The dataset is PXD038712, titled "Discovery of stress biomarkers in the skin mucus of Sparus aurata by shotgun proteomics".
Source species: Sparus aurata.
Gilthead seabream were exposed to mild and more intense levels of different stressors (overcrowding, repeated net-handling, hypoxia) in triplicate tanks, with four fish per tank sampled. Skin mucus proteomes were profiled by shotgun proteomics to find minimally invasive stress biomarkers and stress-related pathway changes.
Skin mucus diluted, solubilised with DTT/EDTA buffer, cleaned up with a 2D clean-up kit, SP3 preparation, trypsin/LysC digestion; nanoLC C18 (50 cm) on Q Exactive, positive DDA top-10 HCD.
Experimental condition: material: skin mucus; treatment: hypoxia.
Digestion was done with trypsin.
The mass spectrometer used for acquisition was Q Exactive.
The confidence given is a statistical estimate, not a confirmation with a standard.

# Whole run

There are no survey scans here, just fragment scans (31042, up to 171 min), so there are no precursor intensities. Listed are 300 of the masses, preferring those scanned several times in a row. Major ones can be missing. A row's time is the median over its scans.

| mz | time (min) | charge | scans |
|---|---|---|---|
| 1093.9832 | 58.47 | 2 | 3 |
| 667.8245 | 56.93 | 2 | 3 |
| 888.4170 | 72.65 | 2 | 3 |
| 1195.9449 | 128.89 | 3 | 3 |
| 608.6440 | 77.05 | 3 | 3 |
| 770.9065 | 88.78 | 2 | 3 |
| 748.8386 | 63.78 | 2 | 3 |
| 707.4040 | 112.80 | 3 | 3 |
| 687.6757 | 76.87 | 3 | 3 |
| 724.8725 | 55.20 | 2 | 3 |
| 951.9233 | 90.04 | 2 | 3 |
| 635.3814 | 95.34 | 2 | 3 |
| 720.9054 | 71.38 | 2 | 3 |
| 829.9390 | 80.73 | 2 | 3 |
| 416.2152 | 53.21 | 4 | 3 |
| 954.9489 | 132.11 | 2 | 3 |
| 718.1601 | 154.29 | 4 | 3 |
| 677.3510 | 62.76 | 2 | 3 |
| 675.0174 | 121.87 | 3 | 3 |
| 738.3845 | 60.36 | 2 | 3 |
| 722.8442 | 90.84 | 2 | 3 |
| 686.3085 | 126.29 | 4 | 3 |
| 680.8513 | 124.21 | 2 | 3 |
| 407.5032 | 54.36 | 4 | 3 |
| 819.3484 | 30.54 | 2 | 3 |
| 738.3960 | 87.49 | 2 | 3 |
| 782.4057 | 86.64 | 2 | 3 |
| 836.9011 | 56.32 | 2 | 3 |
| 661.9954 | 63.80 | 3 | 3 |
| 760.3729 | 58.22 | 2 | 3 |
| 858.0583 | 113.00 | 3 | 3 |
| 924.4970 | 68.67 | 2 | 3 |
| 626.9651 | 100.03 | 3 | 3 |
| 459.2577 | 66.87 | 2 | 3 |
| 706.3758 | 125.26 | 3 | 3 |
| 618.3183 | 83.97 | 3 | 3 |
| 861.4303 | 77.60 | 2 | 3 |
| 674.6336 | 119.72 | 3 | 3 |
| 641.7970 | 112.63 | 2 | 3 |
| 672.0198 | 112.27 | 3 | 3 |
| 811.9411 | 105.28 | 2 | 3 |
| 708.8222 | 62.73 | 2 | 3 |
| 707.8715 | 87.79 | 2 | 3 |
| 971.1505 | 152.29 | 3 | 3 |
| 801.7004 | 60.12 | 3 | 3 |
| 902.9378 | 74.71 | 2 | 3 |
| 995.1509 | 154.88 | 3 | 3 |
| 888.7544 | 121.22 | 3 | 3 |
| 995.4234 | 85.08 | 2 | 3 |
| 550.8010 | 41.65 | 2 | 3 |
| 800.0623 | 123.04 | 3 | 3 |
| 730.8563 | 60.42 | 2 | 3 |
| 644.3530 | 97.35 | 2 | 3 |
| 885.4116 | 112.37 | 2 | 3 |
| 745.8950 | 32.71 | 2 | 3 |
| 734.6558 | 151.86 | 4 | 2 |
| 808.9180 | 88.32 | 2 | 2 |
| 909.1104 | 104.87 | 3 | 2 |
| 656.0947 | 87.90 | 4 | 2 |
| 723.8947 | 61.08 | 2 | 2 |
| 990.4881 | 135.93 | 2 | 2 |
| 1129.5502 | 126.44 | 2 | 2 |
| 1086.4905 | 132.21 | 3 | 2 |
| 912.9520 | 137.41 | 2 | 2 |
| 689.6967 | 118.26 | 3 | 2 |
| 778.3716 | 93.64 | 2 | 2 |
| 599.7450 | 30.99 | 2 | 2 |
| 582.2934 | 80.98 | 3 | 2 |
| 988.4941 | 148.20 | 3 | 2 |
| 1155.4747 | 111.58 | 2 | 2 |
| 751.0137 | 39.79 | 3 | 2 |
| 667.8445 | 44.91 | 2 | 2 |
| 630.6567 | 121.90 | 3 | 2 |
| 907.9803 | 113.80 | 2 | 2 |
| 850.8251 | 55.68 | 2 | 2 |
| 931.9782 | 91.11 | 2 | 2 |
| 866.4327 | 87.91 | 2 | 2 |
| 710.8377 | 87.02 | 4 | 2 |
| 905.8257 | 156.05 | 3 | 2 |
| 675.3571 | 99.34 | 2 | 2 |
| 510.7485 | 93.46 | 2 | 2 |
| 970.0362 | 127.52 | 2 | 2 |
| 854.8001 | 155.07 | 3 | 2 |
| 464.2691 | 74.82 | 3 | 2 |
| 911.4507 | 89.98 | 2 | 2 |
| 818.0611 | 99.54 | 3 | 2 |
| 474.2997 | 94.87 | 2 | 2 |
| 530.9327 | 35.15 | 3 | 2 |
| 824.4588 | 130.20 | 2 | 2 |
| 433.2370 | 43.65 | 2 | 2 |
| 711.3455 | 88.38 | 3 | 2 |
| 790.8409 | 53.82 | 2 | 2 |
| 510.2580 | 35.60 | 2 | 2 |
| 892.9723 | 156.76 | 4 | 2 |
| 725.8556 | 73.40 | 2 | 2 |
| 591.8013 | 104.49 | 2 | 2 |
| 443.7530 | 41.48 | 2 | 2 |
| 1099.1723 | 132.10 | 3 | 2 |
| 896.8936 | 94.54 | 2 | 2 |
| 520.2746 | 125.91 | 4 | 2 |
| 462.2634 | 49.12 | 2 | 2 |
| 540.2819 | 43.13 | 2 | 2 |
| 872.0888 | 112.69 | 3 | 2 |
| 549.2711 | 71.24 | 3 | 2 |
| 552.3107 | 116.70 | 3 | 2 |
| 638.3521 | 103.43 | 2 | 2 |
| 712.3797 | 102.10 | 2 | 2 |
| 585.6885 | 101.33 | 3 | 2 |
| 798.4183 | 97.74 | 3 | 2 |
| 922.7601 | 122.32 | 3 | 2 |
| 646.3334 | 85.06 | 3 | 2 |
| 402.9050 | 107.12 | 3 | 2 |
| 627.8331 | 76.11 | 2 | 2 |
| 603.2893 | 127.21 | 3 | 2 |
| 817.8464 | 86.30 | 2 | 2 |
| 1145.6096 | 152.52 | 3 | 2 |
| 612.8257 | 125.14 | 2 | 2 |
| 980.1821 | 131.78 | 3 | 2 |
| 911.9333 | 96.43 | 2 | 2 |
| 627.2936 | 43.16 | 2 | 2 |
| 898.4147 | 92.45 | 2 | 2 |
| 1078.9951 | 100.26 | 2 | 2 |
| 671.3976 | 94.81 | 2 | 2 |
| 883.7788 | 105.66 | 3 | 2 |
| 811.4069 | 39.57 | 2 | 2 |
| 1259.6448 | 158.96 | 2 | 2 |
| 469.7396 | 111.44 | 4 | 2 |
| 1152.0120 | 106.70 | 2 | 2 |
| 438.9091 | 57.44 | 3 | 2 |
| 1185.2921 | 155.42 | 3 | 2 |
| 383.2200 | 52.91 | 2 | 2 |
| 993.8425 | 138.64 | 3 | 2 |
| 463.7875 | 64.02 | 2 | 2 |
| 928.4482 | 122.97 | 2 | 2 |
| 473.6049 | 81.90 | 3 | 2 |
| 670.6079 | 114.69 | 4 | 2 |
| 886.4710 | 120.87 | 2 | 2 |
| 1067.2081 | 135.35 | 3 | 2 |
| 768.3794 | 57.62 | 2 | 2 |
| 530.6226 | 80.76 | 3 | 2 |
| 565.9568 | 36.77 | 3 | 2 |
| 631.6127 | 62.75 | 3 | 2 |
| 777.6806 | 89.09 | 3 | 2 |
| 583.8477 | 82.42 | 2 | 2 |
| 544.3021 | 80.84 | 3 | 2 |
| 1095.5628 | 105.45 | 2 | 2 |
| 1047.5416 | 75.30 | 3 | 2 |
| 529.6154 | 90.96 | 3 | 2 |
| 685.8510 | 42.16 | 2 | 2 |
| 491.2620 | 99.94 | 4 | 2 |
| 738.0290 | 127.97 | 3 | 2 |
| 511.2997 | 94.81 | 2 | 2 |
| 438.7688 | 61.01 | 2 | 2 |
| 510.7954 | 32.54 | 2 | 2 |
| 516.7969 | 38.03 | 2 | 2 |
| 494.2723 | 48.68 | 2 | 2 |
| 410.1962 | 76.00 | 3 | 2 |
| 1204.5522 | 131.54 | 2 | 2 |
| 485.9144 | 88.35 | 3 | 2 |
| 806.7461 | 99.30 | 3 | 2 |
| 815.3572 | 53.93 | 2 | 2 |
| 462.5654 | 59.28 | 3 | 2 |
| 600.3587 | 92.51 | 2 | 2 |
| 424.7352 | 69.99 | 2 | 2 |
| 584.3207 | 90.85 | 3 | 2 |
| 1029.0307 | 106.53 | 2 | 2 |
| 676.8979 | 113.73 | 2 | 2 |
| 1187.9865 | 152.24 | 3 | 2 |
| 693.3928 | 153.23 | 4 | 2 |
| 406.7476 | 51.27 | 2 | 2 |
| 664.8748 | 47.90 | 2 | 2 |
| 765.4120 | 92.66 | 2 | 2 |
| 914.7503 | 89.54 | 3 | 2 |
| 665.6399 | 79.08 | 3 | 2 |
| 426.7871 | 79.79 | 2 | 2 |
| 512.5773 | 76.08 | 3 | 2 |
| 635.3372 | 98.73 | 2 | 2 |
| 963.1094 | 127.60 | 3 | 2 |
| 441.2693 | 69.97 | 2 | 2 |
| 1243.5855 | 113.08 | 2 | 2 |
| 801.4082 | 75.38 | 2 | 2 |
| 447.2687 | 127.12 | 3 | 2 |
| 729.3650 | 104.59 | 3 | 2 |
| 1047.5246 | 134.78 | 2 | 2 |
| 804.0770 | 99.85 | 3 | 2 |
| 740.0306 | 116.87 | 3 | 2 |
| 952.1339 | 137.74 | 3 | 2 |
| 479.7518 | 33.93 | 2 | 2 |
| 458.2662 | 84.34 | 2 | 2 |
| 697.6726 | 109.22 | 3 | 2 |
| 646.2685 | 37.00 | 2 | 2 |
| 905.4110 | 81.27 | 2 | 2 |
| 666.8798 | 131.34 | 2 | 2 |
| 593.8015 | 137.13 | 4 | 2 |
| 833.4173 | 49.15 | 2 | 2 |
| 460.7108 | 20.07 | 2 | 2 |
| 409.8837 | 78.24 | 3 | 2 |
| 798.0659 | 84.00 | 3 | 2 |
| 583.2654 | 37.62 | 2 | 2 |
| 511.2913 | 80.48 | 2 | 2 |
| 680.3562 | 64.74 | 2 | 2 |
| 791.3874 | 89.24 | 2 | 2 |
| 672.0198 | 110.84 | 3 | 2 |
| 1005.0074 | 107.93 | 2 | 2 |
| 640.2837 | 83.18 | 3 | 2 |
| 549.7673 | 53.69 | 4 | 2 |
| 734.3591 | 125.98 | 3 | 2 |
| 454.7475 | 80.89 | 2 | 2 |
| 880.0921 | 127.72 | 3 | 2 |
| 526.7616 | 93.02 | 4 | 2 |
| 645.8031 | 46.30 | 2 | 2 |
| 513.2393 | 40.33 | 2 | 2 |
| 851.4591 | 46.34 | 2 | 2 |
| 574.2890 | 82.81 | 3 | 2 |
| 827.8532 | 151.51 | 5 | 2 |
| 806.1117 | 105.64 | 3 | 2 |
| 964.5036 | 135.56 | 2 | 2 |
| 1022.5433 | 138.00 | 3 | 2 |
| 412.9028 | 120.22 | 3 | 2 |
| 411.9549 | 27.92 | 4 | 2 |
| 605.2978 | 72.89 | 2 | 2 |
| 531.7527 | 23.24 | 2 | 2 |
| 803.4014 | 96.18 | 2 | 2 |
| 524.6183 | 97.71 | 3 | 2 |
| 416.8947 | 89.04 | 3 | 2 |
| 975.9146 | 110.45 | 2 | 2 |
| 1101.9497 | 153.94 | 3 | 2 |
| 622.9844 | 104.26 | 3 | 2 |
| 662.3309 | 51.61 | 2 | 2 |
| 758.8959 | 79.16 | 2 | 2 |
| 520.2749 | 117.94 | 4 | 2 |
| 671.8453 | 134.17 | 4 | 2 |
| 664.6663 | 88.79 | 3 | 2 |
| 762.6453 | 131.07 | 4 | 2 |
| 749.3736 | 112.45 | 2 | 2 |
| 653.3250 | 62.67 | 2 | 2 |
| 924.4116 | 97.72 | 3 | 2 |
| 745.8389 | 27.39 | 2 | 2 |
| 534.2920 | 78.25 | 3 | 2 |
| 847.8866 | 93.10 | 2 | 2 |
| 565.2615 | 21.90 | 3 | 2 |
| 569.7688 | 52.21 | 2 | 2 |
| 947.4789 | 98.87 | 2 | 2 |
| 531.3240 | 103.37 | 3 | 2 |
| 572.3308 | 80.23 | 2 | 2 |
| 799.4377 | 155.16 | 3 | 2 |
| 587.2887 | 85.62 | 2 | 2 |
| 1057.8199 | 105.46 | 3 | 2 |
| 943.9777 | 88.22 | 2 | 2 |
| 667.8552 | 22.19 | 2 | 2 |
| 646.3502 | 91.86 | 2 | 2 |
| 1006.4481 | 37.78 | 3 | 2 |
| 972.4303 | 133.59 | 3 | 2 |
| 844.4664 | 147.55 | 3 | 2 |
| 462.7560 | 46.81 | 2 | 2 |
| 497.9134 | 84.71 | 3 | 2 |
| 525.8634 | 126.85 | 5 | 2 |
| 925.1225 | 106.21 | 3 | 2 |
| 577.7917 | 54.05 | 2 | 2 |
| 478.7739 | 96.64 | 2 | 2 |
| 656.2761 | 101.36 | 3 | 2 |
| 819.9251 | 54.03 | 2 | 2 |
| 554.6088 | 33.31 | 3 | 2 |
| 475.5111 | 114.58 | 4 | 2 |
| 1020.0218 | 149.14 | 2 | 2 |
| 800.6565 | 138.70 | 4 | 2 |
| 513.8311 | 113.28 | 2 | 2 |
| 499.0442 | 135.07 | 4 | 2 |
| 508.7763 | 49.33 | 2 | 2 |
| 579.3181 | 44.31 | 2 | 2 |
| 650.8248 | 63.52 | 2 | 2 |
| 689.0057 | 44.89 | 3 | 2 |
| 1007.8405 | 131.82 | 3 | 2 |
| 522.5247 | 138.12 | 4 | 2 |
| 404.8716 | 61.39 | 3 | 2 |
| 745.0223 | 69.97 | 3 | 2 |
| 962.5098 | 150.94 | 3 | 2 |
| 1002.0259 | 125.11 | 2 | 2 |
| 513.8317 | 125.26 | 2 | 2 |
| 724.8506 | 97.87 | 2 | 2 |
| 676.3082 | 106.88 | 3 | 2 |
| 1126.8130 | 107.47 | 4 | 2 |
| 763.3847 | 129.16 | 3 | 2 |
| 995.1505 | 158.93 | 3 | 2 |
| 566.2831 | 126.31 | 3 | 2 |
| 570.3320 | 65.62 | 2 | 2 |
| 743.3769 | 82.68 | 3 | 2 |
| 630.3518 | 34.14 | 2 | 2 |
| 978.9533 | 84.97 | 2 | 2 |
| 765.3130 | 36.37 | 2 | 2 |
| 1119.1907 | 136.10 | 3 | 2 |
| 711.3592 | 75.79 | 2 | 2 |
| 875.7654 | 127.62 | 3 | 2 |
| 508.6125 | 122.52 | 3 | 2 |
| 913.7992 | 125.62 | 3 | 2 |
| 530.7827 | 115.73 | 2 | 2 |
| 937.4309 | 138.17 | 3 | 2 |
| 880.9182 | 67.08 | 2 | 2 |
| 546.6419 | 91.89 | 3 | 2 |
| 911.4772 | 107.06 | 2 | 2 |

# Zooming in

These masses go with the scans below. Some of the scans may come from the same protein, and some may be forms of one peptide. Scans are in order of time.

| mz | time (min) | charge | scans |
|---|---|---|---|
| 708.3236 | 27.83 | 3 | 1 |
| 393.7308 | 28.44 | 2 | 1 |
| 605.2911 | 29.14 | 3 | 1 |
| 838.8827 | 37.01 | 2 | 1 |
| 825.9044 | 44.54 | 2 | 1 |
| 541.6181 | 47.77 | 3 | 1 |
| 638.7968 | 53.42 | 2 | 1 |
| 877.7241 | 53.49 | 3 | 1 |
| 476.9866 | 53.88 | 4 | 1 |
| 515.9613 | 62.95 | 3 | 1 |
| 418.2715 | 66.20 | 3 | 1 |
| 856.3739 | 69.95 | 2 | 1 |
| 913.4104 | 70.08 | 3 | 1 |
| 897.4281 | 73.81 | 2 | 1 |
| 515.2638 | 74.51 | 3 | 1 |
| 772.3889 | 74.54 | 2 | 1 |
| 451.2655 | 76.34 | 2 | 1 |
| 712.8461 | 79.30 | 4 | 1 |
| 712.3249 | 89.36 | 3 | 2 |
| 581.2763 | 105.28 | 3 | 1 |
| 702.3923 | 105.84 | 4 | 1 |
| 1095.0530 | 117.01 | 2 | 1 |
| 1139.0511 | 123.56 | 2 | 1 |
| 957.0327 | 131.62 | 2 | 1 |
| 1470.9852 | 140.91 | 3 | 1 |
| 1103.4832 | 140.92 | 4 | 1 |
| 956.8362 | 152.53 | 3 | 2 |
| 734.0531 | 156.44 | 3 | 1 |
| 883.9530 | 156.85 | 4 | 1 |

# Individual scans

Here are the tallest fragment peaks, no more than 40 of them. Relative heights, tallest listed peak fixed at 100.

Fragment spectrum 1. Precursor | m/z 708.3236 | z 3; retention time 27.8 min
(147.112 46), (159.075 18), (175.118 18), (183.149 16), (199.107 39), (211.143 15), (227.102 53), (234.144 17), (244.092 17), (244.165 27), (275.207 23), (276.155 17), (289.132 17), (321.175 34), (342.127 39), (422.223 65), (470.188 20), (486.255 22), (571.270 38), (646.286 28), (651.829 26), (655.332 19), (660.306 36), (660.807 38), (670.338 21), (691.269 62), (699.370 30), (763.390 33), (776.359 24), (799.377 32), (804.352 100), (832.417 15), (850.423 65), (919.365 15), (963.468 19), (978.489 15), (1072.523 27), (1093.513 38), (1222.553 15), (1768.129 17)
Best match: SAC[Carbamidomethyl]KEDIPEDQSNNITSSK (99%)
Fragment annotation: 147.112 (y_1) | 159.075 (b_2) | 183.149 (internal IP-28) | 199.107 (internal PE-28) | 211.143 (internal IP) | 227.102 (internal PE) | 234.144 (y_2) | 244.092 (internal DQ) | 289.132 (internal C[Carbamidomethyl]K) | 321.175 (y_3) | 342.127 (internal PED) | 422.223 (y_4) | 470.188 (internal PEDQ) | 486.255 (internal KEDI) | 660.306 (y_12^2+) | 660.807 (y_12^2+ iso1) | 691.269 (b_6) | 763.390 (y_7) | 776.359 (a_7) | 804.352 (b_7) | 832.417 (y_8-18) | 850.423 (y_8) | 978.489 (y_9) | 1093.513 (y_10) | 1222.553 (y_11)

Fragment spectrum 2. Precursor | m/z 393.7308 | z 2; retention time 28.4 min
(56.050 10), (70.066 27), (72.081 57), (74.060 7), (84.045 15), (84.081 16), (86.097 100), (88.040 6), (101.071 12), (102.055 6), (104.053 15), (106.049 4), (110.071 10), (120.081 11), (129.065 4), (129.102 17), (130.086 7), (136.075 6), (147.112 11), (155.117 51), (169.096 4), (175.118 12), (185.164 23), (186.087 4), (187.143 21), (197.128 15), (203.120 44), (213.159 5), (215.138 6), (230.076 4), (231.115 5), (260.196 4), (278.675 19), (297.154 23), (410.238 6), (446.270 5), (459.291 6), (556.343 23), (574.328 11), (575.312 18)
Best match: VMPAQLK (90%)
Fragment annotation: 70.066 (immonium P) | 72.081 (immonium V) | 84.045 (immonium Q-17) | 84.081 (immonium K-17) | 86.097 (immonium L/I) | 101.071 (immonium Q) | 104.053 (immonium M) | 129.102 (y_1-18) | 130.086 (y_1-17) | 147.112 (y_1) | 169.096 (internal PA) | 203.120 (a_2) | 231.115 (b_2) | 260.196 (y_2) | 278.675 (y_5^2+) | 297.154 (internal PAQ) | 410.238 (internal PAQL) | 459.291 (y_4) | 556.343 (y_5)

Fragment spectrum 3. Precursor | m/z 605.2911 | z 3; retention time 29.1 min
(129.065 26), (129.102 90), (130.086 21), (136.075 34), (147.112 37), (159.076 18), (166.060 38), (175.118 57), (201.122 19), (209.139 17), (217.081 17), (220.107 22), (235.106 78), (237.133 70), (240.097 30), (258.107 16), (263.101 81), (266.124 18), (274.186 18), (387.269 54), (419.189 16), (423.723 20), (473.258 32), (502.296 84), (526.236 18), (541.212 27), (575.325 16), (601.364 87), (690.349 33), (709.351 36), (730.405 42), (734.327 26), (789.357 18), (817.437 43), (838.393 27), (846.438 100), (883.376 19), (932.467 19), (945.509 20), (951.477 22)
Best match: VHSKEEGDDSEVDIVR (99%)
Fragment annotation: 175.118 (y_1) | 209.139 (a_2) | 237.133 (b_2) | 274.186 (y_2) | 387.269 (y_3) | 502.296 (y_4) | 601.364 (y_5) | 730.405 (y_6) | 789.357 (y_14^2+) | 817.437 (y_7) | 932.467 (y_8)

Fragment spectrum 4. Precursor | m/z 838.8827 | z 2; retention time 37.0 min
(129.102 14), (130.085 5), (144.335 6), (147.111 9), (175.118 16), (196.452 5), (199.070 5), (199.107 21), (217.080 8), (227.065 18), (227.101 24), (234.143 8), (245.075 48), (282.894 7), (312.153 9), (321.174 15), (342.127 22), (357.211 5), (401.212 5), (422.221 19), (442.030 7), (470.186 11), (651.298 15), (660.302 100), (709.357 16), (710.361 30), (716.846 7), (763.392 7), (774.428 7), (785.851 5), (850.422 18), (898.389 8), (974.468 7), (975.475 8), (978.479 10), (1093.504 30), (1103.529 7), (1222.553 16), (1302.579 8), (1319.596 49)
Relative to scan 1, the neutral mass is about 446.20 Da lighter. The peaks in common include scan 1's y_3, y_4, y_7, y_8, y_9, y_10, y_11 and y_12^2+. Shifted by that mass: that scan's b_6 to 245.075 (b_2 here).
Best match: EDIPEDQSNNITSSK (99%)
Fragment annotation: 129.102 (y_1-18) | 130.085 (y_1-17) | 147.111 (y_1) | 199.107 (internal PE-28) | 217.080 (a_2) | 227.065 (b_2-18) | 227.101 (internal PE) | 234.143 (y_2) | 245.075 (b_2) | 321.174 (y_3) | 342.127 (internal PED) | 422.221 (y_4) | 470.186 (internal PEDQ) | 651.298 (y_12-18^2+) | 660.302 (y_12^2+) | 716.846 (y_13^2+) | 763.392 (y_7) | 850.422 (y_8) | 978.479 (y_9) | 1093.504 (y_10) | 1222.553 (y_11) | 1302.579 (y_12-17) | 1319.596 (y_12)

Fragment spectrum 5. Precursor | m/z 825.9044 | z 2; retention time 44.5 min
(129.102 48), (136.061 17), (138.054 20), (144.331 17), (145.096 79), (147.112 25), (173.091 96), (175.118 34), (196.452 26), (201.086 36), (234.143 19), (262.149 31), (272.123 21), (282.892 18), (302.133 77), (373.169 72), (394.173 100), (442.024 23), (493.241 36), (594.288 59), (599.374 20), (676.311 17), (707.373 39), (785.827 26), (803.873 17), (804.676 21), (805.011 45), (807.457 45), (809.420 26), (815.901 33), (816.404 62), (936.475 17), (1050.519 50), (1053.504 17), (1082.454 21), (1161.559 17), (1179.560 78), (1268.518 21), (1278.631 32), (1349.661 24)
Best match: TAEAVENQTLTVC[Carbamidomethyl]SK (99%)
Fragment annotation: 129.102 (y_1-18) | 145.096 (a_2) | 147.112 (y_1) | 173.091 (b_2) | 201.086 (internal AE) | 234.143 (y_2) | 272.123 (internal AEA) | 302.133 (b_3) | 373.169 (b_4) | 394.173 (y_3) | 493.241 (y_4) | 594.288 (y_5) | 707.373 (y_6) | 936.475 (y_8) | 1050.519 (y_9) | 1161.559 (y_10-18) | 1179.560 (y_10) | 1278.631 (y_11) | 1349.661 (y_12)

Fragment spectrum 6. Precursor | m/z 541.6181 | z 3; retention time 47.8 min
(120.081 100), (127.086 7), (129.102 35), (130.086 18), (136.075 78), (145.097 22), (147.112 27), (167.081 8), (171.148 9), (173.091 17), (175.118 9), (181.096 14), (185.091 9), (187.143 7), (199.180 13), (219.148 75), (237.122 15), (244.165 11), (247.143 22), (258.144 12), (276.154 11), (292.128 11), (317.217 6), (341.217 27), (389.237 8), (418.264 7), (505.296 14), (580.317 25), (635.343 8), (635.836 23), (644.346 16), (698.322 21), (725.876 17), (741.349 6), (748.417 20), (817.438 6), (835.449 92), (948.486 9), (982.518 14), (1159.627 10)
Best match: ATYQTEADRVVLEK (90%)
Fragment annotation: 129.102 (y_1-18) | 130.086 (y_1-17) | 136.075 (immonium Y) | 145.097 (a_2) | 147.112 (y_1) | 173.091 (b_2) | 258.144 (y_2-18) | 276.154 (y_2) | 389.237 (y_3) | 580.317 (y_10^2+) | 635.343 (y_11-18^2+) | 635.836 (y_11-17^2+) | 644.346 (y_11^2+) | 725.876 (y_12^2+) | 1159.627 (y_10)
Apparently also in the isolation window: VFSGSVSTGLK [z=2] - 247.143 (b_2) | 317.217 (y_3) | 418.264 (y_4) | 505.296 (y_5) | 748.417 (y_8) | 835.449 (y_9) | 982.518 (y_10)

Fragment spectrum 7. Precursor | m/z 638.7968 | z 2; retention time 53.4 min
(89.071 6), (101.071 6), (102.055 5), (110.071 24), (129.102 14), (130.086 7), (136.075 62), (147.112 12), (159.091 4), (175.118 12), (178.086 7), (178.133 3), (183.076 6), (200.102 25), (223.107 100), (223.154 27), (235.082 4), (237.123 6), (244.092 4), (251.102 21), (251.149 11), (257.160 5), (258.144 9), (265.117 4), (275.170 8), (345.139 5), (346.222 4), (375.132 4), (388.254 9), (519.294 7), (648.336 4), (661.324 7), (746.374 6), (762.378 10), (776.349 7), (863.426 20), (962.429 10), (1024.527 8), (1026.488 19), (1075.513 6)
Best match: SYYTNEMLQK (99%)
Fragment annotation: 101.071 (immonium Q) | 102.055 (immonium E) | 129.102 (y_1-18) | 130.086 (y_1-17) | 136.075 (immonium Y) | 147.112 (y_1) | 223.107 (a_2) | 237.123 (internal YT-28) | 244.092 (internal NE) | 251.102 (b_2) | 257.160 (y_2-18) | 258.144 (y_2-17) | 265.117 (internal YT) | 275.170 (y_2) | 345.139 (internal TNE) | 375.132 (internal NEM) | 388.254 (y_3) | 519.294 (y_4) | 648.336 (y_5) | 762.378 (y_6) | 863.426 (y_7) | 1026.488 (y_8)

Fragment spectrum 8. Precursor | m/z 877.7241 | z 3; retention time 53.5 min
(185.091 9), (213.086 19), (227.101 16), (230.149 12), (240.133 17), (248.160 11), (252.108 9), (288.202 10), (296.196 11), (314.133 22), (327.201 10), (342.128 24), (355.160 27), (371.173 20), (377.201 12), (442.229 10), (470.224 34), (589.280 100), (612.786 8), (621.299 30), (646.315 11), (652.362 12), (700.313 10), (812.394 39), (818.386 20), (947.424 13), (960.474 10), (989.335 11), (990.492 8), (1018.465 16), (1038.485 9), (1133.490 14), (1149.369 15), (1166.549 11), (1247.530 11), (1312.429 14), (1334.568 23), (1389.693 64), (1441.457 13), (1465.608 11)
Best match: DPTKPIC[Carbamidomethyl]PEQMSNDAETQPDEKT (99%)
Fragment annotation: 185.091 (a_2) | 213.086 (b_2) | 227.101 (internal PE) | 230.149 (y_2-18) | 248.160 (y_2) | 314.133 (b_3) | 327.201 (internal PTK) | 342.128 (internal PDE) | 355.160 (internal PEQ) | 371.173 (internal PIC[Carbamidomethyl]) | 377.201 (y_3) | 442.229 (b_4) | 470.224 (internal PDEK) | 589.280 (y_5) | 652.362 (b_6) | 700.313 (y_6-17) | 812.394 (b_7) | 818.386 (y_7) | 947.424 (y_8) | 1018.465 (y_9) | 1038.485 (b_9) | 1133.490 (y_10) | 1166.549 (b_10) | 1247.530 (y_11) | 1334.568 (y_12) | 1465.608 (y_13)

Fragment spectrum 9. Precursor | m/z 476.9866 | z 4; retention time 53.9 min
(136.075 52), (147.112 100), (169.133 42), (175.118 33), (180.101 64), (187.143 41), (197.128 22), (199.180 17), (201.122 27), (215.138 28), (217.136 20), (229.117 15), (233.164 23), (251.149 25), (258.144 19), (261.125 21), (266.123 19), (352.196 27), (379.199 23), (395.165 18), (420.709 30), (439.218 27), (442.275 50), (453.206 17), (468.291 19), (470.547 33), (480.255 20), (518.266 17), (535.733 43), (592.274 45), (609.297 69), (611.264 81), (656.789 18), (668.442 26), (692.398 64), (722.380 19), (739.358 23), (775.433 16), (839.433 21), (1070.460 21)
Best match: TLHQEILDDTKGDYEK (99%)
Fragment annotation: 136.075 (immonium Y) | 147.112 (y_1) | 187.143 (a_2) | 197.128 (b_2-18) | 201.122 (internal LD-28) | 215.138 (b_2) | 229.117 (internal LD) | 251.149 (internal LH) | 258.144 (y_2-18) | 266.123 (internal HQ) | 352.196 (b_3) | 395.165 (internal HQE) | 420.709 (y_7^2+) | 439.218 (y_3) | 480.255 (b_4) | 535.733 (y_9^2+) | 592.274 (y_10^2+) | 609.297 (b_5) | 611.264 (y_5) | 722.380 (b_6) | 739.358 (y_6) | 1070.460 (y_9)

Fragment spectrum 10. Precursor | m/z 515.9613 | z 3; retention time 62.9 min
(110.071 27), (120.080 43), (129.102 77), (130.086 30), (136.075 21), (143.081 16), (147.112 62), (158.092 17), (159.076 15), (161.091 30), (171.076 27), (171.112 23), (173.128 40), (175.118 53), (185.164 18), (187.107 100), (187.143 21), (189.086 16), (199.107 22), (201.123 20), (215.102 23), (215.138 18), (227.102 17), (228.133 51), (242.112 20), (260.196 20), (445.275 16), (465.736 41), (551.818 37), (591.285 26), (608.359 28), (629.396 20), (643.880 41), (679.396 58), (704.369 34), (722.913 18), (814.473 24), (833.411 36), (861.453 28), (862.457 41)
Best match: TSAALNTVGTVISRR (90%)
Fragment annotation: 158.092 (y_1-17) | 161.091 (a_2) | 171.076 (b_2-18) | 175.118 (y_1) | 189.086 (b_2) | 242.112 (b_3-18) | 551.818 (y_10^2+) | 608.359 (y_11^2+) | 643.880 (y_12^2+) | 679.396 (y_13^2+) | 722.913 (y_14^2+)

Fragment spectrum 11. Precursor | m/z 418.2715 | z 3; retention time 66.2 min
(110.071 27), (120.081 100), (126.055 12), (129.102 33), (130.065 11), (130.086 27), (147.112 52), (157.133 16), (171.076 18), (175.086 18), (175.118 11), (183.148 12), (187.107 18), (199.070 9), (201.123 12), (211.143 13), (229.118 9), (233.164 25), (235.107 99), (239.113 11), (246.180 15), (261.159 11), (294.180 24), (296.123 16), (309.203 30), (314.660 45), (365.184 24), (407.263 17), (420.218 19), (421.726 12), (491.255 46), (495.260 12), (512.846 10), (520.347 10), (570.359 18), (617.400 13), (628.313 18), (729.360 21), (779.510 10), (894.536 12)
Best match: IDVVTRPLIVK (99%)
Fragment annotation: 129.102 (y_1-18) | 130.086 (y_1-17) | 147.112 (y_1) | 201.123 (a_2) | 229.118 (b_2) | 246.180 (y_2) | 512.846 (y_9^2+) | 570.359 (y_10^2+) | 894.536 (b_8)
Apparently also in the isolation window: DFFLTHASSAR [z=3] - 175.118 (y_1) | 420.218 (y_4) | 491.255 (y_5) | 628.313 (y_6) | 729.360 (y_7)

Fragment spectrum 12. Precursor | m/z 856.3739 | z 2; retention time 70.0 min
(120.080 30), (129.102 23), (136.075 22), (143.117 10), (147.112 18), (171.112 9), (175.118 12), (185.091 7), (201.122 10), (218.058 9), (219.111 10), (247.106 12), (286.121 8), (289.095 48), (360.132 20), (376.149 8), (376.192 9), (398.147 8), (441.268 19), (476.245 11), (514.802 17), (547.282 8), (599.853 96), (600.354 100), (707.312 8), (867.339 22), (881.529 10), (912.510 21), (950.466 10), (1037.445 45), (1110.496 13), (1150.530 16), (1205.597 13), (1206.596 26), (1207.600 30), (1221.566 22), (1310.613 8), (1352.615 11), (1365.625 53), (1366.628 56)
Best match: C[Carbamidomethyl]GAAMALGIC[Carbamidomethyl]C[Carbamidomethyl]AGTGNK (99%)
Fragment annotation: 129.102 (y_1-18) | 147.112 (y_1) | 218.058 (b_2) | 289.095 (b_3) | 360.132 (b_4) | 476.245 (y_5) | 547.282 (y_6) | 707.312 (y_7) | 867.339 (y_8) | 1037.445 (y_10) | 1150.530 (y_11) | 1221.566 (y_12) | 1352.615 (y_13)

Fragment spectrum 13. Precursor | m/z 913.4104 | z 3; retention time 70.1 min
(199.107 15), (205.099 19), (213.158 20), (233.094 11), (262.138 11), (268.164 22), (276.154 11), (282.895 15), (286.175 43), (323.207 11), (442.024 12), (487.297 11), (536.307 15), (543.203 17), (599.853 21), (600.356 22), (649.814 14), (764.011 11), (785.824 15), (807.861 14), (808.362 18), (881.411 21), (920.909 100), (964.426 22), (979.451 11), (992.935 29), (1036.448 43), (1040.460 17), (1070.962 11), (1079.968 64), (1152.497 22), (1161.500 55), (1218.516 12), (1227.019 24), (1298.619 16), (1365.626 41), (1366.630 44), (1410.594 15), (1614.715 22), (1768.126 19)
Best match: LATMYSSGSPEGGSDSSESRSEFLEK (90%)
Fragment annotation: 205.099 (internal TM-28) | 233.094 (internal TM) | 268.164 (b_3-18) | 276.154 (y_2) | 286.175 (b_3) | 536.307 (y_4) | 543.203 (internal PEGGSD) | 649.814 (y_11^2+) | 807.861 (y_15^2+) | 808.362 (y_15^2+ iso1) | 920.909 (y_17^2+) | 964.426 (y_18^2+) | 992.935 (y_19^2+) | 1036.448 (y_20^2+) | 1070.962 (y_21-18^2+) | 1079.968 (y_21^2+) | 1152.497 (y_22-18^2+) | 1161.500 (y_22^2+) | 1218.516 (y_23-17^2+) | 1227.019 (y_23^2+) | 1298.619 (y_11) | 1614.715 (y_15)

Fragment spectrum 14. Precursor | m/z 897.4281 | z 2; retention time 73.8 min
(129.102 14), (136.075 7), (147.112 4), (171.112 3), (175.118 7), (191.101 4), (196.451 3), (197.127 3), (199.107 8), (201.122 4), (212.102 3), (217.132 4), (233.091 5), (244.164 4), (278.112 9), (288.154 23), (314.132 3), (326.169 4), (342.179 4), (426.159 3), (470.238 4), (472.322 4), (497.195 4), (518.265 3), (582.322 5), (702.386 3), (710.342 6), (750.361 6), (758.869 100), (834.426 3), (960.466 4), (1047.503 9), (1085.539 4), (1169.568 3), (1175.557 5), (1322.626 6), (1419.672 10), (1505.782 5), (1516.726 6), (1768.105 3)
Best match: YNPPFQSEEALQNTR (99%)
Fragment annotation: 136.075 (immonium Y) | 175.118 (y_1) | 212.102 (internal NP) | 278.112 (b_2) | 342.179 (internal PPF) | 470.238 (internal PPFQ) | 518.265 (y_4) | 702.386 (y_6) | 710.342 (y_12^2+) | 750.361 (y_13-17^2+) | 758.869 (y_13^2+) | 960.466 (y_8) | 1047.503 (y_9) | 1175.557 (y_10) | 1322.626 (y_11) | 1419.672 (y_12) | 1516.726 (y_13)

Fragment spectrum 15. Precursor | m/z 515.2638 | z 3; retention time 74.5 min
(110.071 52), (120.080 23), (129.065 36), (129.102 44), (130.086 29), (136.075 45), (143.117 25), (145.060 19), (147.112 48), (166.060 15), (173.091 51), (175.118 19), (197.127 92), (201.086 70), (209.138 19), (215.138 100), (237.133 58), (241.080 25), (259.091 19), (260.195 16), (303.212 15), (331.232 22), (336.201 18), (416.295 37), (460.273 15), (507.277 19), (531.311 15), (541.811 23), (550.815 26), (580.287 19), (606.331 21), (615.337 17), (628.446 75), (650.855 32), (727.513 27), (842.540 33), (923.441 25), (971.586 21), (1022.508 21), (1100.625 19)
Best match: DGIVHVYDNAEALK (99%)
Fragment annotation: 110.071 (immonium H) | 129.102 (y_1-18) | 130.086 (y_1-17) | 136.075 (immonium Y) | 145.060 (a_2) | 147.112 (y_1) | 260.195 (y_2) | 331.232 (y_3) | 336.201 (internal VHV) | 460.273 (y_4) | 531.311 (y_5) | 580.287 (y_10^2+) | 923.441 (y_8) | 1022.508 (y_9)

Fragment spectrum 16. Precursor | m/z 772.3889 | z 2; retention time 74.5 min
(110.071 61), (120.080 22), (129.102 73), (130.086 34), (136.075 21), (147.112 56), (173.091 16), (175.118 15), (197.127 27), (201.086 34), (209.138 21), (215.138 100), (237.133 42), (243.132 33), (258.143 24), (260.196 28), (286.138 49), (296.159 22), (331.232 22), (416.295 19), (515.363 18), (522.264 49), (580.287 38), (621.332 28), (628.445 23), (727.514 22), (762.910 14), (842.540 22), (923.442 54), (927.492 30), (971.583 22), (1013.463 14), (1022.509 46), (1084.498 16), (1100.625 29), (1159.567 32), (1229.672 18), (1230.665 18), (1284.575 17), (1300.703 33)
Same neutral mass as scan 15, in a different charge state and at about the same time. The peaks in common include scan 15's y_1, y_2, y_3, y_8, y_9 and y_10^2+.
Best match: DGIVHVYDNAEALK (99%)
Fragment annotation: 110.071 (immonium H) | 129.102 (y_1-18) | 130.086 (y_1-17) | 136.075 (immonium Y) | 147.112 (y_1) | 173.091 (internal AE-28) | 201.086 (internal AE) | 209.138 (internal VH-28) | 237.133 (internal VH) | 258.143 (a_3) | 260.196 (y_2) | 286.138 (b_3) | 331.232 (y_3) | 522.264 (b_5) | 580.287 (y_10^2+) | 621.332 (b_6) | 923.442 (y_8) | 1013.463 (b_9) | 1022.509 (y_9) | 1084.498 (b_10) | 1159.567 (y_10) | 1284.575 (b_12)

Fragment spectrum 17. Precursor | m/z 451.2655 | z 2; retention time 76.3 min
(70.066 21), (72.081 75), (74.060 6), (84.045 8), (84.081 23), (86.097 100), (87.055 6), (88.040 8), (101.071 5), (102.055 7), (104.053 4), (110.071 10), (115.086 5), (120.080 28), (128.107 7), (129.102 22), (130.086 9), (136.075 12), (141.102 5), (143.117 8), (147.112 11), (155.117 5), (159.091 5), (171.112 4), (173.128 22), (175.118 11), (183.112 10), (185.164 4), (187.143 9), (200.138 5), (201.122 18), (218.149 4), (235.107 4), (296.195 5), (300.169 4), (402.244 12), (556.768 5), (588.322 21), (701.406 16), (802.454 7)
Best match: VTLWINR (99%)
Fragment annotation: 72.081 (immonium V) | 74.060 (immonium T) | 86.097 (immonium L/I) | 87.055 (immonium N) | 159.091 (immonium W) | 173.128 (a_2) | 175.118 (y_1) | 183.112 (b_2-18) | 201.122 (b_2) | 296.195 (b_3-18) | 300.169 (internal LW) | 402.244 (y_3) | 588.322 (y_4) | 701.406 (y_5) | 802.454 (y_6)

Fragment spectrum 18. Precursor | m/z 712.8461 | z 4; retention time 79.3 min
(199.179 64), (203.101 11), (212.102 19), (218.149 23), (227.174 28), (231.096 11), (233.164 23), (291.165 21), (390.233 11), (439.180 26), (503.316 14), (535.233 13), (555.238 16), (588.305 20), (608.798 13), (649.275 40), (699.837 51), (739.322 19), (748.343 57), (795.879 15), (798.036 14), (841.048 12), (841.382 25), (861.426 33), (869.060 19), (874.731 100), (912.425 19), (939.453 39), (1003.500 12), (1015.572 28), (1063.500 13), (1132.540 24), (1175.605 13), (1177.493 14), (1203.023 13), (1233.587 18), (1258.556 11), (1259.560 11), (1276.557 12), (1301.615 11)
Best match: ILTEENIRQESGNMTEEEIREEAK (90%)
Fragment annotation: 199.179 (a_2) | 218.149 (y_2) | 227.174 (b_2) | 798.036 (y_20^3+) | 841.048 (y_21^3+) | 841.382 (y_21^3+ iso1) | 874.731 (y_22^3+) | 912.425 (y_23^3+) | 1003.500 (y_8) | 1132.540 (y_9) | 1233.587 (y_10)
Apparently also in the isolation window: IDDPNPSPPEDVIVNSEDGK [z=3] - 535.233 (y_5) | 555.238 (b_5) | 649.275 (y_6) | 739.322 (b_7) | 748.343 (y_7) | 861.426 (y_8) | 1177.493 (b_11) | 1276.557 (b_12) | 1301.615 (y_12)

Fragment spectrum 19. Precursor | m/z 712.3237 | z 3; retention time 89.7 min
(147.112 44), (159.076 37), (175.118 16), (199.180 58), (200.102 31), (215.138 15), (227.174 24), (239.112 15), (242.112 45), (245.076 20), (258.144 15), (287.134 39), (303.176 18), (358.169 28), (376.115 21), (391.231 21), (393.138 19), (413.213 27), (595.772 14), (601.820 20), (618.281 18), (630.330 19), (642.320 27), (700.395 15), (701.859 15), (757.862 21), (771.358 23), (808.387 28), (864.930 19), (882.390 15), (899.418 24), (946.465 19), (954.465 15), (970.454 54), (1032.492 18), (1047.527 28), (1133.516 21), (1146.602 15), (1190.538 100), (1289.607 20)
Best match: SAQAIEDMVGYAQETQHEK (90%)
Fragment annotation: 147.112 (y_1) | 159.076 (b_2) | 200.102 (internal AQ) | 245.076 (internal ED) | 258.144 (y_2-18) | 287.134 (b_3) | 358.169 (b_4) | 376.115 (internal EDM) | 413.213 (y_3) | 595.772 (y_10^2+) | 642.320 (y_5) | 771.358 (y_6) | 882.390 (y_7-17) | 899.418 (y_7) | 970.454 (y_8) | 1133.516 (y_9) | 1190.538 (y_10) | 1289.607 (y_11)

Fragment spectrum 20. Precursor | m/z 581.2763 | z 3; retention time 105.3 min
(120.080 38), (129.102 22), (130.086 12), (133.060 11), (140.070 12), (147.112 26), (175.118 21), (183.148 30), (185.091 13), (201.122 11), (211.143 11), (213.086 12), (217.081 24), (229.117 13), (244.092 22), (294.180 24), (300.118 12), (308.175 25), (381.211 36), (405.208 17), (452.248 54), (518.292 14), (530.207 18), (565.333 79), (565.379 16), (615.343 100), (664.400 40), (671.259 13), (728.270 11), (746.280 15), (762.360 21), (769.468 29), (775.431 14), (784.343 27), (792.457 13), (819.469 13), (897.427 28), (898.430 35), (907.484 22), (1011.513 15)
Best match: no confident match
Several fragments fit a peptide of similar m/z: TESHTDLILLPITER [z=3] - 175.118 (y_1) | 405.208 (y_3) | 518.292 (y_4) | 615.343 (y_5) | 671.259 (b_6) | 784.343 (b_7) | 897.427 (b_8)

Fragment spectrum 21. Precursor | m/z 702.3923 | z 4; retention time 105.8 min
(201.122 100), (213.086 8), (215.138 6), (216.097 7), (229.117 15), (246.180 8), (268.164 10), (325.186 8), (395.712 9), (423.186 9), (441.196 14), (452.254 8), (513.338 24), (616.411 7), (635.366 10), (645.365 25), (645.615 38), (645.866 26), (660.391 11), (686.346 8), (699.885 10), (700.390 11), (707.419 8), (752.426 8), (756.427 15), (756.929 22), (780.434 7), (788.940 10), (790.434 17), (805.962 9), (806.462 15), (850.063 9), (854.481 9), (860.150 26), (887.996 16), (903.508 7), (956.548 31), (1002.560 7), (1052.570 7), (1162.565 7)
Best match: DIPINHSLQLVQEHSVQNLKPAVVK (60%)
Fragment annotation: 201.122 (a_2) | 229.117 (b_2) | 246.180 (y_2) | 268.164 (internal PAV) | 325.186 (internal PIN) | 513.338 (y_5) | 645.365 (y_23^4+) | 645.615 (y_23^4+ iso1) | 645.866 (y_23^4+ iso2) | 660.391 (y_12^2+) | 780.434 (y_14-17^2+) | 788.940 (y_14^2+) | 860.150 (y_23^3+)

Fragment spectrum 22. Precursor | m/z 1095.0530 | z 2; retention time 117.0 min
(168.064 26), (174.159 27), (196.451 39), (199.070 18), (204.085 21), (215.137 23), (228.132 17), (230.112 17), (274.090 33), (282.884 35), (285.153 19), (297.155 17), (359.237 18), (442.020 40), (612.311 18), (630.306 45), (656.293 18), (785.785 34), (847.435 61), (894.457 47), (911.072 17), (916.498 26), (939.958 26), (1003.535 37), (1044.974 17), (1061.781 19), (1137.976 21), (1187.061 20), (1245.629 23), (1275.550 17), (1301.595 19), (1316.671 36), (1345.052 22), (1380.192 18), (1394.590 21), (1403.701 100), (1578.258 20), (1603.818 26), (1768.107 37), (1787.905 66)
Best match: SGGLSPSSLSANQSSEILDIAR (90%)
Fragment annotation: 228.132 (internal GGL) | 297.155 (b_4-18) | 359.237 (y_3) | 894.457 (y_17^2+) | 916.498 (y_8) | 1003.535 (y_9) | 1245.629 (y_11) | 1316.671 (y_12) | 1403.701 (y_13) | 1603.818 (y_15) | 1787.905 (y_17)

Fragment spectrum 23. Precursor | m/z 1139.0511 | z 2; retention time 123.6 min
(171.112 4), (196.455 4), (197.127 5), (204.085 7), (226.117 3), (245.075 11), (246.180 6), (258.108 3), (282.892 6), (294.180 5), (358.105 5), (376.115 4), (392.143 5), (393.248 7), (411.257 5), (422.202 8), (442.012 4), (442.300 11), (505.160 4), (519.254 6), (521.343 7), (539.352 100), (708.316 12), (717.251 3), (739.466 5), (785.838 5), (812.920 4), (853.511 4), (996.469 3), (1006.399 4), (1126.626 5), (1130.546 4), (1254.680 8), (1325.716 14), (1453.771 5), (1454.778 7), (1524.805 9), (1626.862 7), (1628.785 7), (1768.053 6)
Best match: EMDEFTAQAQC[Carbamidomethyl]LNSLPPVVK (99%)
Fragment annotation: 197.127 (internal PV) | 245.075 (internal DE) | 246.180 (y_2) | 294.180 (internal PPV) | 358.105 (b_3-18) | 376.115 (b_3) | 392.143 (internal DEF) | 393.248 (internal PPVV) | 442.300 (y_4) | 505.160 (b_4) | 539.352 (y_5) | 739.466 (y_7) | 853.511 (y_8) | 1126.626 (y_10) | 1254.680 (y_11) | 1325.716 (y_12) | 1453.771 (y_13) | 1454.778 (y_13 iso1) | 1524.805 (y_14)

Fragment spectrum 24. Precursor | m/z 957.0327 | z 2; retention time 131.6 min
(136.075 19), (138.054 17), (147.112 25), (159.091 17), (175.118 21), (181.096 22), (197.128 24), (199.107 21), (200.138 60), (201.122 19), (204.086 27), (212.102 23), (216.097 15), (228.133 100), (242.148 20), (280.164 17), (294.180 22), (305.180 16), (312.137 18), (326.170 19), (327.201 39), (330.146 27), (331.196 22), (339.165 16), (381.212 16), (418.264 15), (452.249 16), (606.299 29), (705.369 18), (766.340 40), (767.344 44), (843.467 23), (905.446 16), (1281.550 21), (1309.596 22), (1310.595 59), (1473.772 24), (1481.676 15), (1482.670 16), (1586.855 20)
Best match: NIVLDDGKEILLGDLGTK (90%)
Fragment annotation: 147.112 (y_1) | 200.138 (a_2) | 228.133 (b_2) | 305.180 (y_3) | 327.201 (b_3) | 418.264 (y_4) | 843.467 (y_16^2+) | 1473.772 (y_14) | 1586.855 (y_15)

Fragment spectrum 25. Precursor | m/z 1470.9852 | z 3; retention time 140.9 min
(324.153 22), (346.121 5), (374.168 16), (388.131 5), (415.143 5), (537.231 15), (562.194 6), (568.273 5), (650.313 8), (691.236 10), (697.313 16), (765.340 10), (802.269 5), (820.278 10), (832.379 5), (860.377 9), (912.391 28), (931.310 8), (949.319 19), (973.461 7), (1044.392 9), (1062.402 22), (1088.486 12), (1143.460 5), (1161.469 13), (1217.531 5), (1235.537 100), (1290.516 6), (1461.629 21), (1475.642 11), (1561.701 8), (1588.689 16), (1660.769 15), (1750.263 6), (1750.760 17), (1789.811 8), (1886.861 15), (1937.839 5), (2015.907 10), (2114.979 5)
Best match: DTSEEEEELVEPVSAHGPKIEEEEQEPEPPEPFEYIDE (90%)
Fragment annotation: 324.153 (internal PEP) | 346.121 (internal SEE) | 374.168 (internal EPF) | 388.131 (internal EEE) | 415.143 (b_4-18) | 537.231 (internal PFEY) | 562.194 (b_5) | 568.273 (internal PPEPF) | 650.313 (internal PFEYI) | 691.236 (b_6) | 697.313 (internal PPEPFE) | 765.340 (internal PFEYID) | 802.269 (b_7-18) | 820.278 (b_7) | 912.391 (y_7) | 931.310 (b_8-18) | 949.319 (b_8) | 1044.392 (b_9-18) | 1062.402 (b_9) | 1143.460 (b_10-18) | 1161.469 (b_10) | 1217.531 (y_10-18) | 1235.537 (y_10) | 1290.516 (b_11) | 1461.629 (y_12) | 1475.642 (b_26^2+) | 1588.689 (b_28^2+) | 1750.263 (b_31^2+) | 1750.760 (b_31^2+ iso1)

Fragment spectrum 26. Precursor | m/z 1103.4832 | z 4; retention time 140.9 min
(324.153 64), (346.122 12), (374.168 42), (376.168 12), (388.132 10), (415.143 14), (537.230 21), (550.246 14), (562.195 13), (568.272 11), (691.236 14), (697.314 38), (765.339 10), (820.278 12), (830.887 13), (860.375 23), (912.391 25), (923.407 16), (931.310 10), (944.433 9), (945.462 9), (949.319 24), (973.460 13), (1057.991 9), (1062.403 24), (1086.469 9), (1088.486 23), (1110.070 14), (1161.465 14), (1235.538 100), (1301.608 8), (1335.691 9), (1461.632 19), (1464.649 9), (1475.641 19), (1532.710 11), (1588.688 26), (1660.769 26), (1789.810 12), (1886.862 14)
Same neutral mass as scan 25, at another charge and at about the same time. Shared peaks include that scan's b_8, b_9, b_10, b_26^2+, b_28^2+, y_7, y_10 and y_12.
Best match: DTSEEEEELVEPVSAHGPKIEEEEQEPEPPEPFEYIDE (90%)
Fragment annotation: 324.153 (internal PEP) | 346.122 (internal SEE) | 374.168 (internal EPF) | 376.168 (y_3) | 388.132 (internal EEE) | 415.143 (b_4-18) | 537.230 (internal PFEY) | 550.246 (internal PEPPE) | 562.195 (b_5) | 568.272 (internal PPEPF) | 691.236 (b_6) | 697.314 (internal PPEPFE) | 765.339 (internal PFEYID) | 820.278 (b_7) | 912.391 (y_7) | 931.310 (b_8-18) | 949.319 (b_8) | 1062.403 (b_9) | 1161.465 (b_10) | 1235.538 (y_10) | 1461.632 (y_12) | 1475.641 (b_26^2+) | 1588.688 (b_28^2+)

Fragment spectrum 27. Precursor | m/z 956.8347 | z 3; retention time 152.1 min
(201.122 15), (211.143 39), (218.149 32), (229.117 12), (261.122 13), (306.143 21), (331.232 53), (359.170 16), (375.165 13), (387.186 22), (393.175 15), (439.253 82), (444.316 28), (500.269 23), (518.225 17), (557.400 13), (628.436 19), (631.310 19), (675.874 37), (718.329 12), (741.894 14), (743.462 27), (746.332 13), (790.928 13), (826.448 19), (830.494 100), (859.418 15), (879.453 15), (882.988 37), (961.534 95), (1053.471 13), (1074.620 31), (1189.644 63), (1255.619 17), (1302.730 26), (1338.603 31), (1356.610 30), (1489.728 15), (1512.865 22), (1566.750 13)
Best match: AAYSFYNVHTTTPLLDLMSDALILAK (99%)
Fragment annotation: 201.122 (y_2-17) | 211.143 (internal PL) | 218.149 (y_2) | 229.117 (internal LD) | 306.143 (b_3) | 331.232 (y_3) | 375.165 (b_4-18) | 387.186 (internal SDAL) | 393.175 (b_4) | 439.253 (internal PLLD) | 444.316 (y_4) | 557.400 (y_5) | 628.436 (y_6) | 718.329 (b_13-18^2+) | 743.462 (y_7) | 830.494 (y_8) | 961.534 (y_9) | 1053.471 (b_9) | 1074.620 (y_10) | 1189.644 (y_11) | 1302.730 (y_12) | 1338.603 (b_12-18) | 1356.610 (b_12) | 1512.865 (y_14) | 1566.750 (b_14)

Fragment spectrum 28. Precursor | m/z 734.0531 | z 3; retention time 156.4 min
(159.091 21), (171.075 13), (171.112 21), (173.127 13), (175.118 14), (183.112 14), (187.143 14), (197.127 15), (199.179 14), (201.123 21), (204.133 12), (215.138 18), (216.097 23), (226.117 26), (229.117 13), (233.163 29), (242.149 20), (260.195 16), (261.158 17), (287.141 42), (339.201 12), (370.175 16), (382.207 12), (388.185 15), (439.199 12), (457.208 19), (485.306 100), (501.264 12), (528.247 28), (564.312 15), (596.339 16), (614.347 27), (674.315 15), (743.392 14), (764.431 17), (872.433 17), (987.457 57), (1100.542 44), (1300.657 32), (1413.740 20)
Best match: [Acetyl]-MITSAAGIISLLDEEEPQLK (99%)
Fragment annotation: 171.112 (internal GI) | 173.127 (internal IS-28) | 183.112 (internal IS-18) | 187.143 (internal IT-28) | 197.127 (internal IT-18) | 201.123 (internal IS) | 215.138 (internal IT) | 226.117 (internal PQ) | 229.117 (internal LD) | 242.149 (internal QL) | 260.195 (y_2) | 287.141 (b_2) | 339.201 (internal PQL) | 370.175 (b_3-18) | 388.185 (b_3) | 457.208 (b_4-18) | 485.306 (y_4) | 528.247 (b_5-18) | 596.339 (y_5-18) | 614.347 (y_5) | 674.315 (b_7) | 743.392 (y_6) | 872.433 (y_7) | 987.457 (y_8) | 1100.542 (y_9) | 1300.657 (y_11) | 1413.740 (y_12)

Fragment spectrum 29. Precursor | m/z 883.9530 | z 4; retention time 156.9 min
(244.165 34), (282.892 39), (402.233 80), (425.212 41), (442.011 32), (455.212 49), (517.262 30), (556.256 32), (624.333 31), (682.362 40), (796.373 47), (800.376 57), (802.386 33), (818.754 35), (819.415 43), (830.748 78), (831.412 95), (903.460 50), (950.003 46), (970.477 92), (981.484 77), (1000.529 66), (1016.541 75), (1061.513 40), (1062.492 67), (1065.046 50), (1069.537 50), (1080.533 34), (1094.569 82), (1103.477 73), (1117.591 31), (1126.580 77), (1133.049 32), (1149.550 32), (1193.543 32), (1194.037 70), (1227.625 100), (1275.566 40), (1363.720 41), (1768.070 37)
Best match: QQQPHSLPYPDIETFAIDLSHVLAMIADGPTK (90%)
Fragment annotation: 402.233 (y_4) | 455.212 (internal PDIE) | 517.262 (y_5) | 556.256 (internal PDIET) | 802.386 (b_7-17) | 818.754 (y_23^3+) | 819.415 (b_7) | 903.460 (y_9) | 950.003 (y_18^2+) | 1000.529 (y_19^2+) | 1016.541 (y_10) | 1061.513 (b_9-18) | 1062.492 (b_9-17) | 1065.046 (y_20^2+) | 1227.625 (y_23^2+)

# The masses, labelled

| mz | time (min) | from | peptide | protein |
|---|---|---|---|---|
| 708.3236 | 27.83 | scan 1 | SAC[Carbamidomethyl]KEDIPEDQSNNITSSK | PEA15 |
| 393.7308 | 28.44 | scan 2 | VMPAQLK | PSMD1 |
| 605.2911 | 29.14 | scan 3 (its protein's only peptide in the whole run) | VHSKEEGDDSEVDIVR | PHPT1 (rests on one peptide) |
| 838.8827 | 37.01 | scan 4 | EDIPEDQSNNITSSK | PEA15 |
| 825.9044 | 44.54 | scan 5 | TAEAVENQTLTVC[Carbamidomethyl]SK | GTPase IMAP family member 7-like (A0A671UN62) |
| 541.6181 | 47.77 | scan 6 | ATYQTEADRVVLEK | AMPD3 |
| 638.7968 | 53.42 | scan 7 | SYYTNEMLQK | GTPase IMAP family member 7-like (A0A671UN62) |
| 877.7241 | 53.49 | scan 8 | DPTKPIC[Carbamidomethyl]PEQMSNDAETQPDEKT | Uncharacterized protein (A0A671U2A2) |
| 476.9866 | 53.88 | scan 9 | TLHQEILDDTKGDYEK | ANXA1 |
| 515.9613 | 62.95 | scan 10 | TSAALNTVGTVISRR | TPD52L2 |
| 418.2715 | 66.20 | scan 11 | IDVVTRPLIVK | Alpha-2-macroglobulin domain-containing protein (A0A671V1M2) |
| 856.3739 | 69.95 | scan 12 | C[Carbamidomethyl]GAAMALGIC[Carbamidomethyl]C[Carbamidomethyl]AGTGNK | PSMD1 |
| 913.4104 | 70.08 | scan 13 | LATMYSSGSPEGGSDSSESRSEFLEK | HECTD1 |
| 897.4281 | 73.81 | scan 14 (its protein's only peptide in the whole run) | YNPPFQSEEALQNTR | NUP133 (rests on one peptide) |
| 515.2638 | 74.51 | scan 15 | DGIVHVYDNAEALK | AMPD3 |
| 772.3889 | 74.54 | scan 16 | DGIVHVYDNAEALK | AMPD3 |
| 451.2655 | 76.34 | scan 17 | VTLWINR | Alpha-2-macroglobulin domain-containing protein (A0A671V1M2) |
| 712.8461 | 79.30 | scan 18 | ILTEENIRQESGNMTEEEIREEAK | GTPase IMAP family member 7-like (A0A671UN62) |
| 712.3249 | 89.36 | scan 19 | SAQAIEDMVGYAQETQHEK | PSMD1 |
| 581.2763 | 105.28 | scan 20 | not assigned | - |
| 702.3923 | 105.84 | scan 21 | DIPINHSLQLVQEHSVQNLKPAVVK (uncertain) | Alpha-2-macroglobulin domain-containing protein (A0A671V1M2), if the peptide is right |
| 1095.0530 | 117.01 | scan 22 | SGGLSPSSLSANQSSEILDIAR | HECTD1 |
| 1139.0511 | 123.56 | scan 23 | EMDEFTAQAQC[Carbamidomethyl]LNSLPPVVK | Uncharacterized protein (A0A671U2A2) |
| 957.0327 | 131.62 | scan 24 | NIVLDDGKEILLGDLGTK | CFL1 |
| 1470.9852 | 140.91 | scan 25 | DTSEEEEELVEPVSAHGPKIEEEEQEPEPPEPFEYIDE | PSMD1 |
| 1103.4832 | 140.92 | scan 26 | DTSEEEEELVEPVSAHGPKIEEEEQEPEPPEPFEYIDE | PSMD1 |
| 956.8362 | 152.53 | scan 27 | AAYSFYNVHTTTPLLDLMSDALILAK | NMT1 |
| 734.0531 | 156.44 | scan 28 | [Acetyl]-MITSAAGIISLLDEEEPQLK | PSMD1 |
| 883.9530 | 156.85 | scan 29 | QQQPHSLPYPDIETFAIDLSHVLAMIADGPTK | AMPD3 |

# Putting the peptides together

- Scans 1 and 4: 2 peptides of Astrocytic phosphoprotein PEA-15 (PEA15, A0A671XDX9). These scans cover residues 25-43 of its 130 residues.
- Scans 2, 12, 19, 25, 26 and 28: 5 peptides of 26S proteasome non-ATPase regulatory subunit 1 (PSMD1, A0A671Z486). These scans cover residues 1-20, 526-544, 651-667, 892-898 and 924-961 of its 961 residues.
- Scans 5, 7 and 18: 3 peptides of GTPase IMAP family member 7-like (LOC115589571, A0A671UN62). These scans cover residues 202-211, 217-240 and 335-349 of its 363 residues.
- Scans 6, 15, 16 and 29: 3 peptides of AMP deaminase (AMPD3, A0A671TUS2). These scans cover residues 232-277 and 341-354 of its 782 residues.
- Scans 8 and 23: 2 peptides of Uncharacterized protein (A0A671U2A2). These scans cover residues 145-187 of its 188 residues.
- Scans 11 and 17: 2 peptides of Alpha-2-macroglobulin domain-containing protein (LOC115568597, A0A671V1M2). These scans cover residues 157-163 and 835-845 of its 1386 residues. Scan 21 may belong here too.
- Scans 13 and 22: 2 peptides of E3 ubiquitin-protein ligase (HECTD1, A0A671UDV7). These scans cover residues 702-727 and 1915-1936 of its 2578 residues.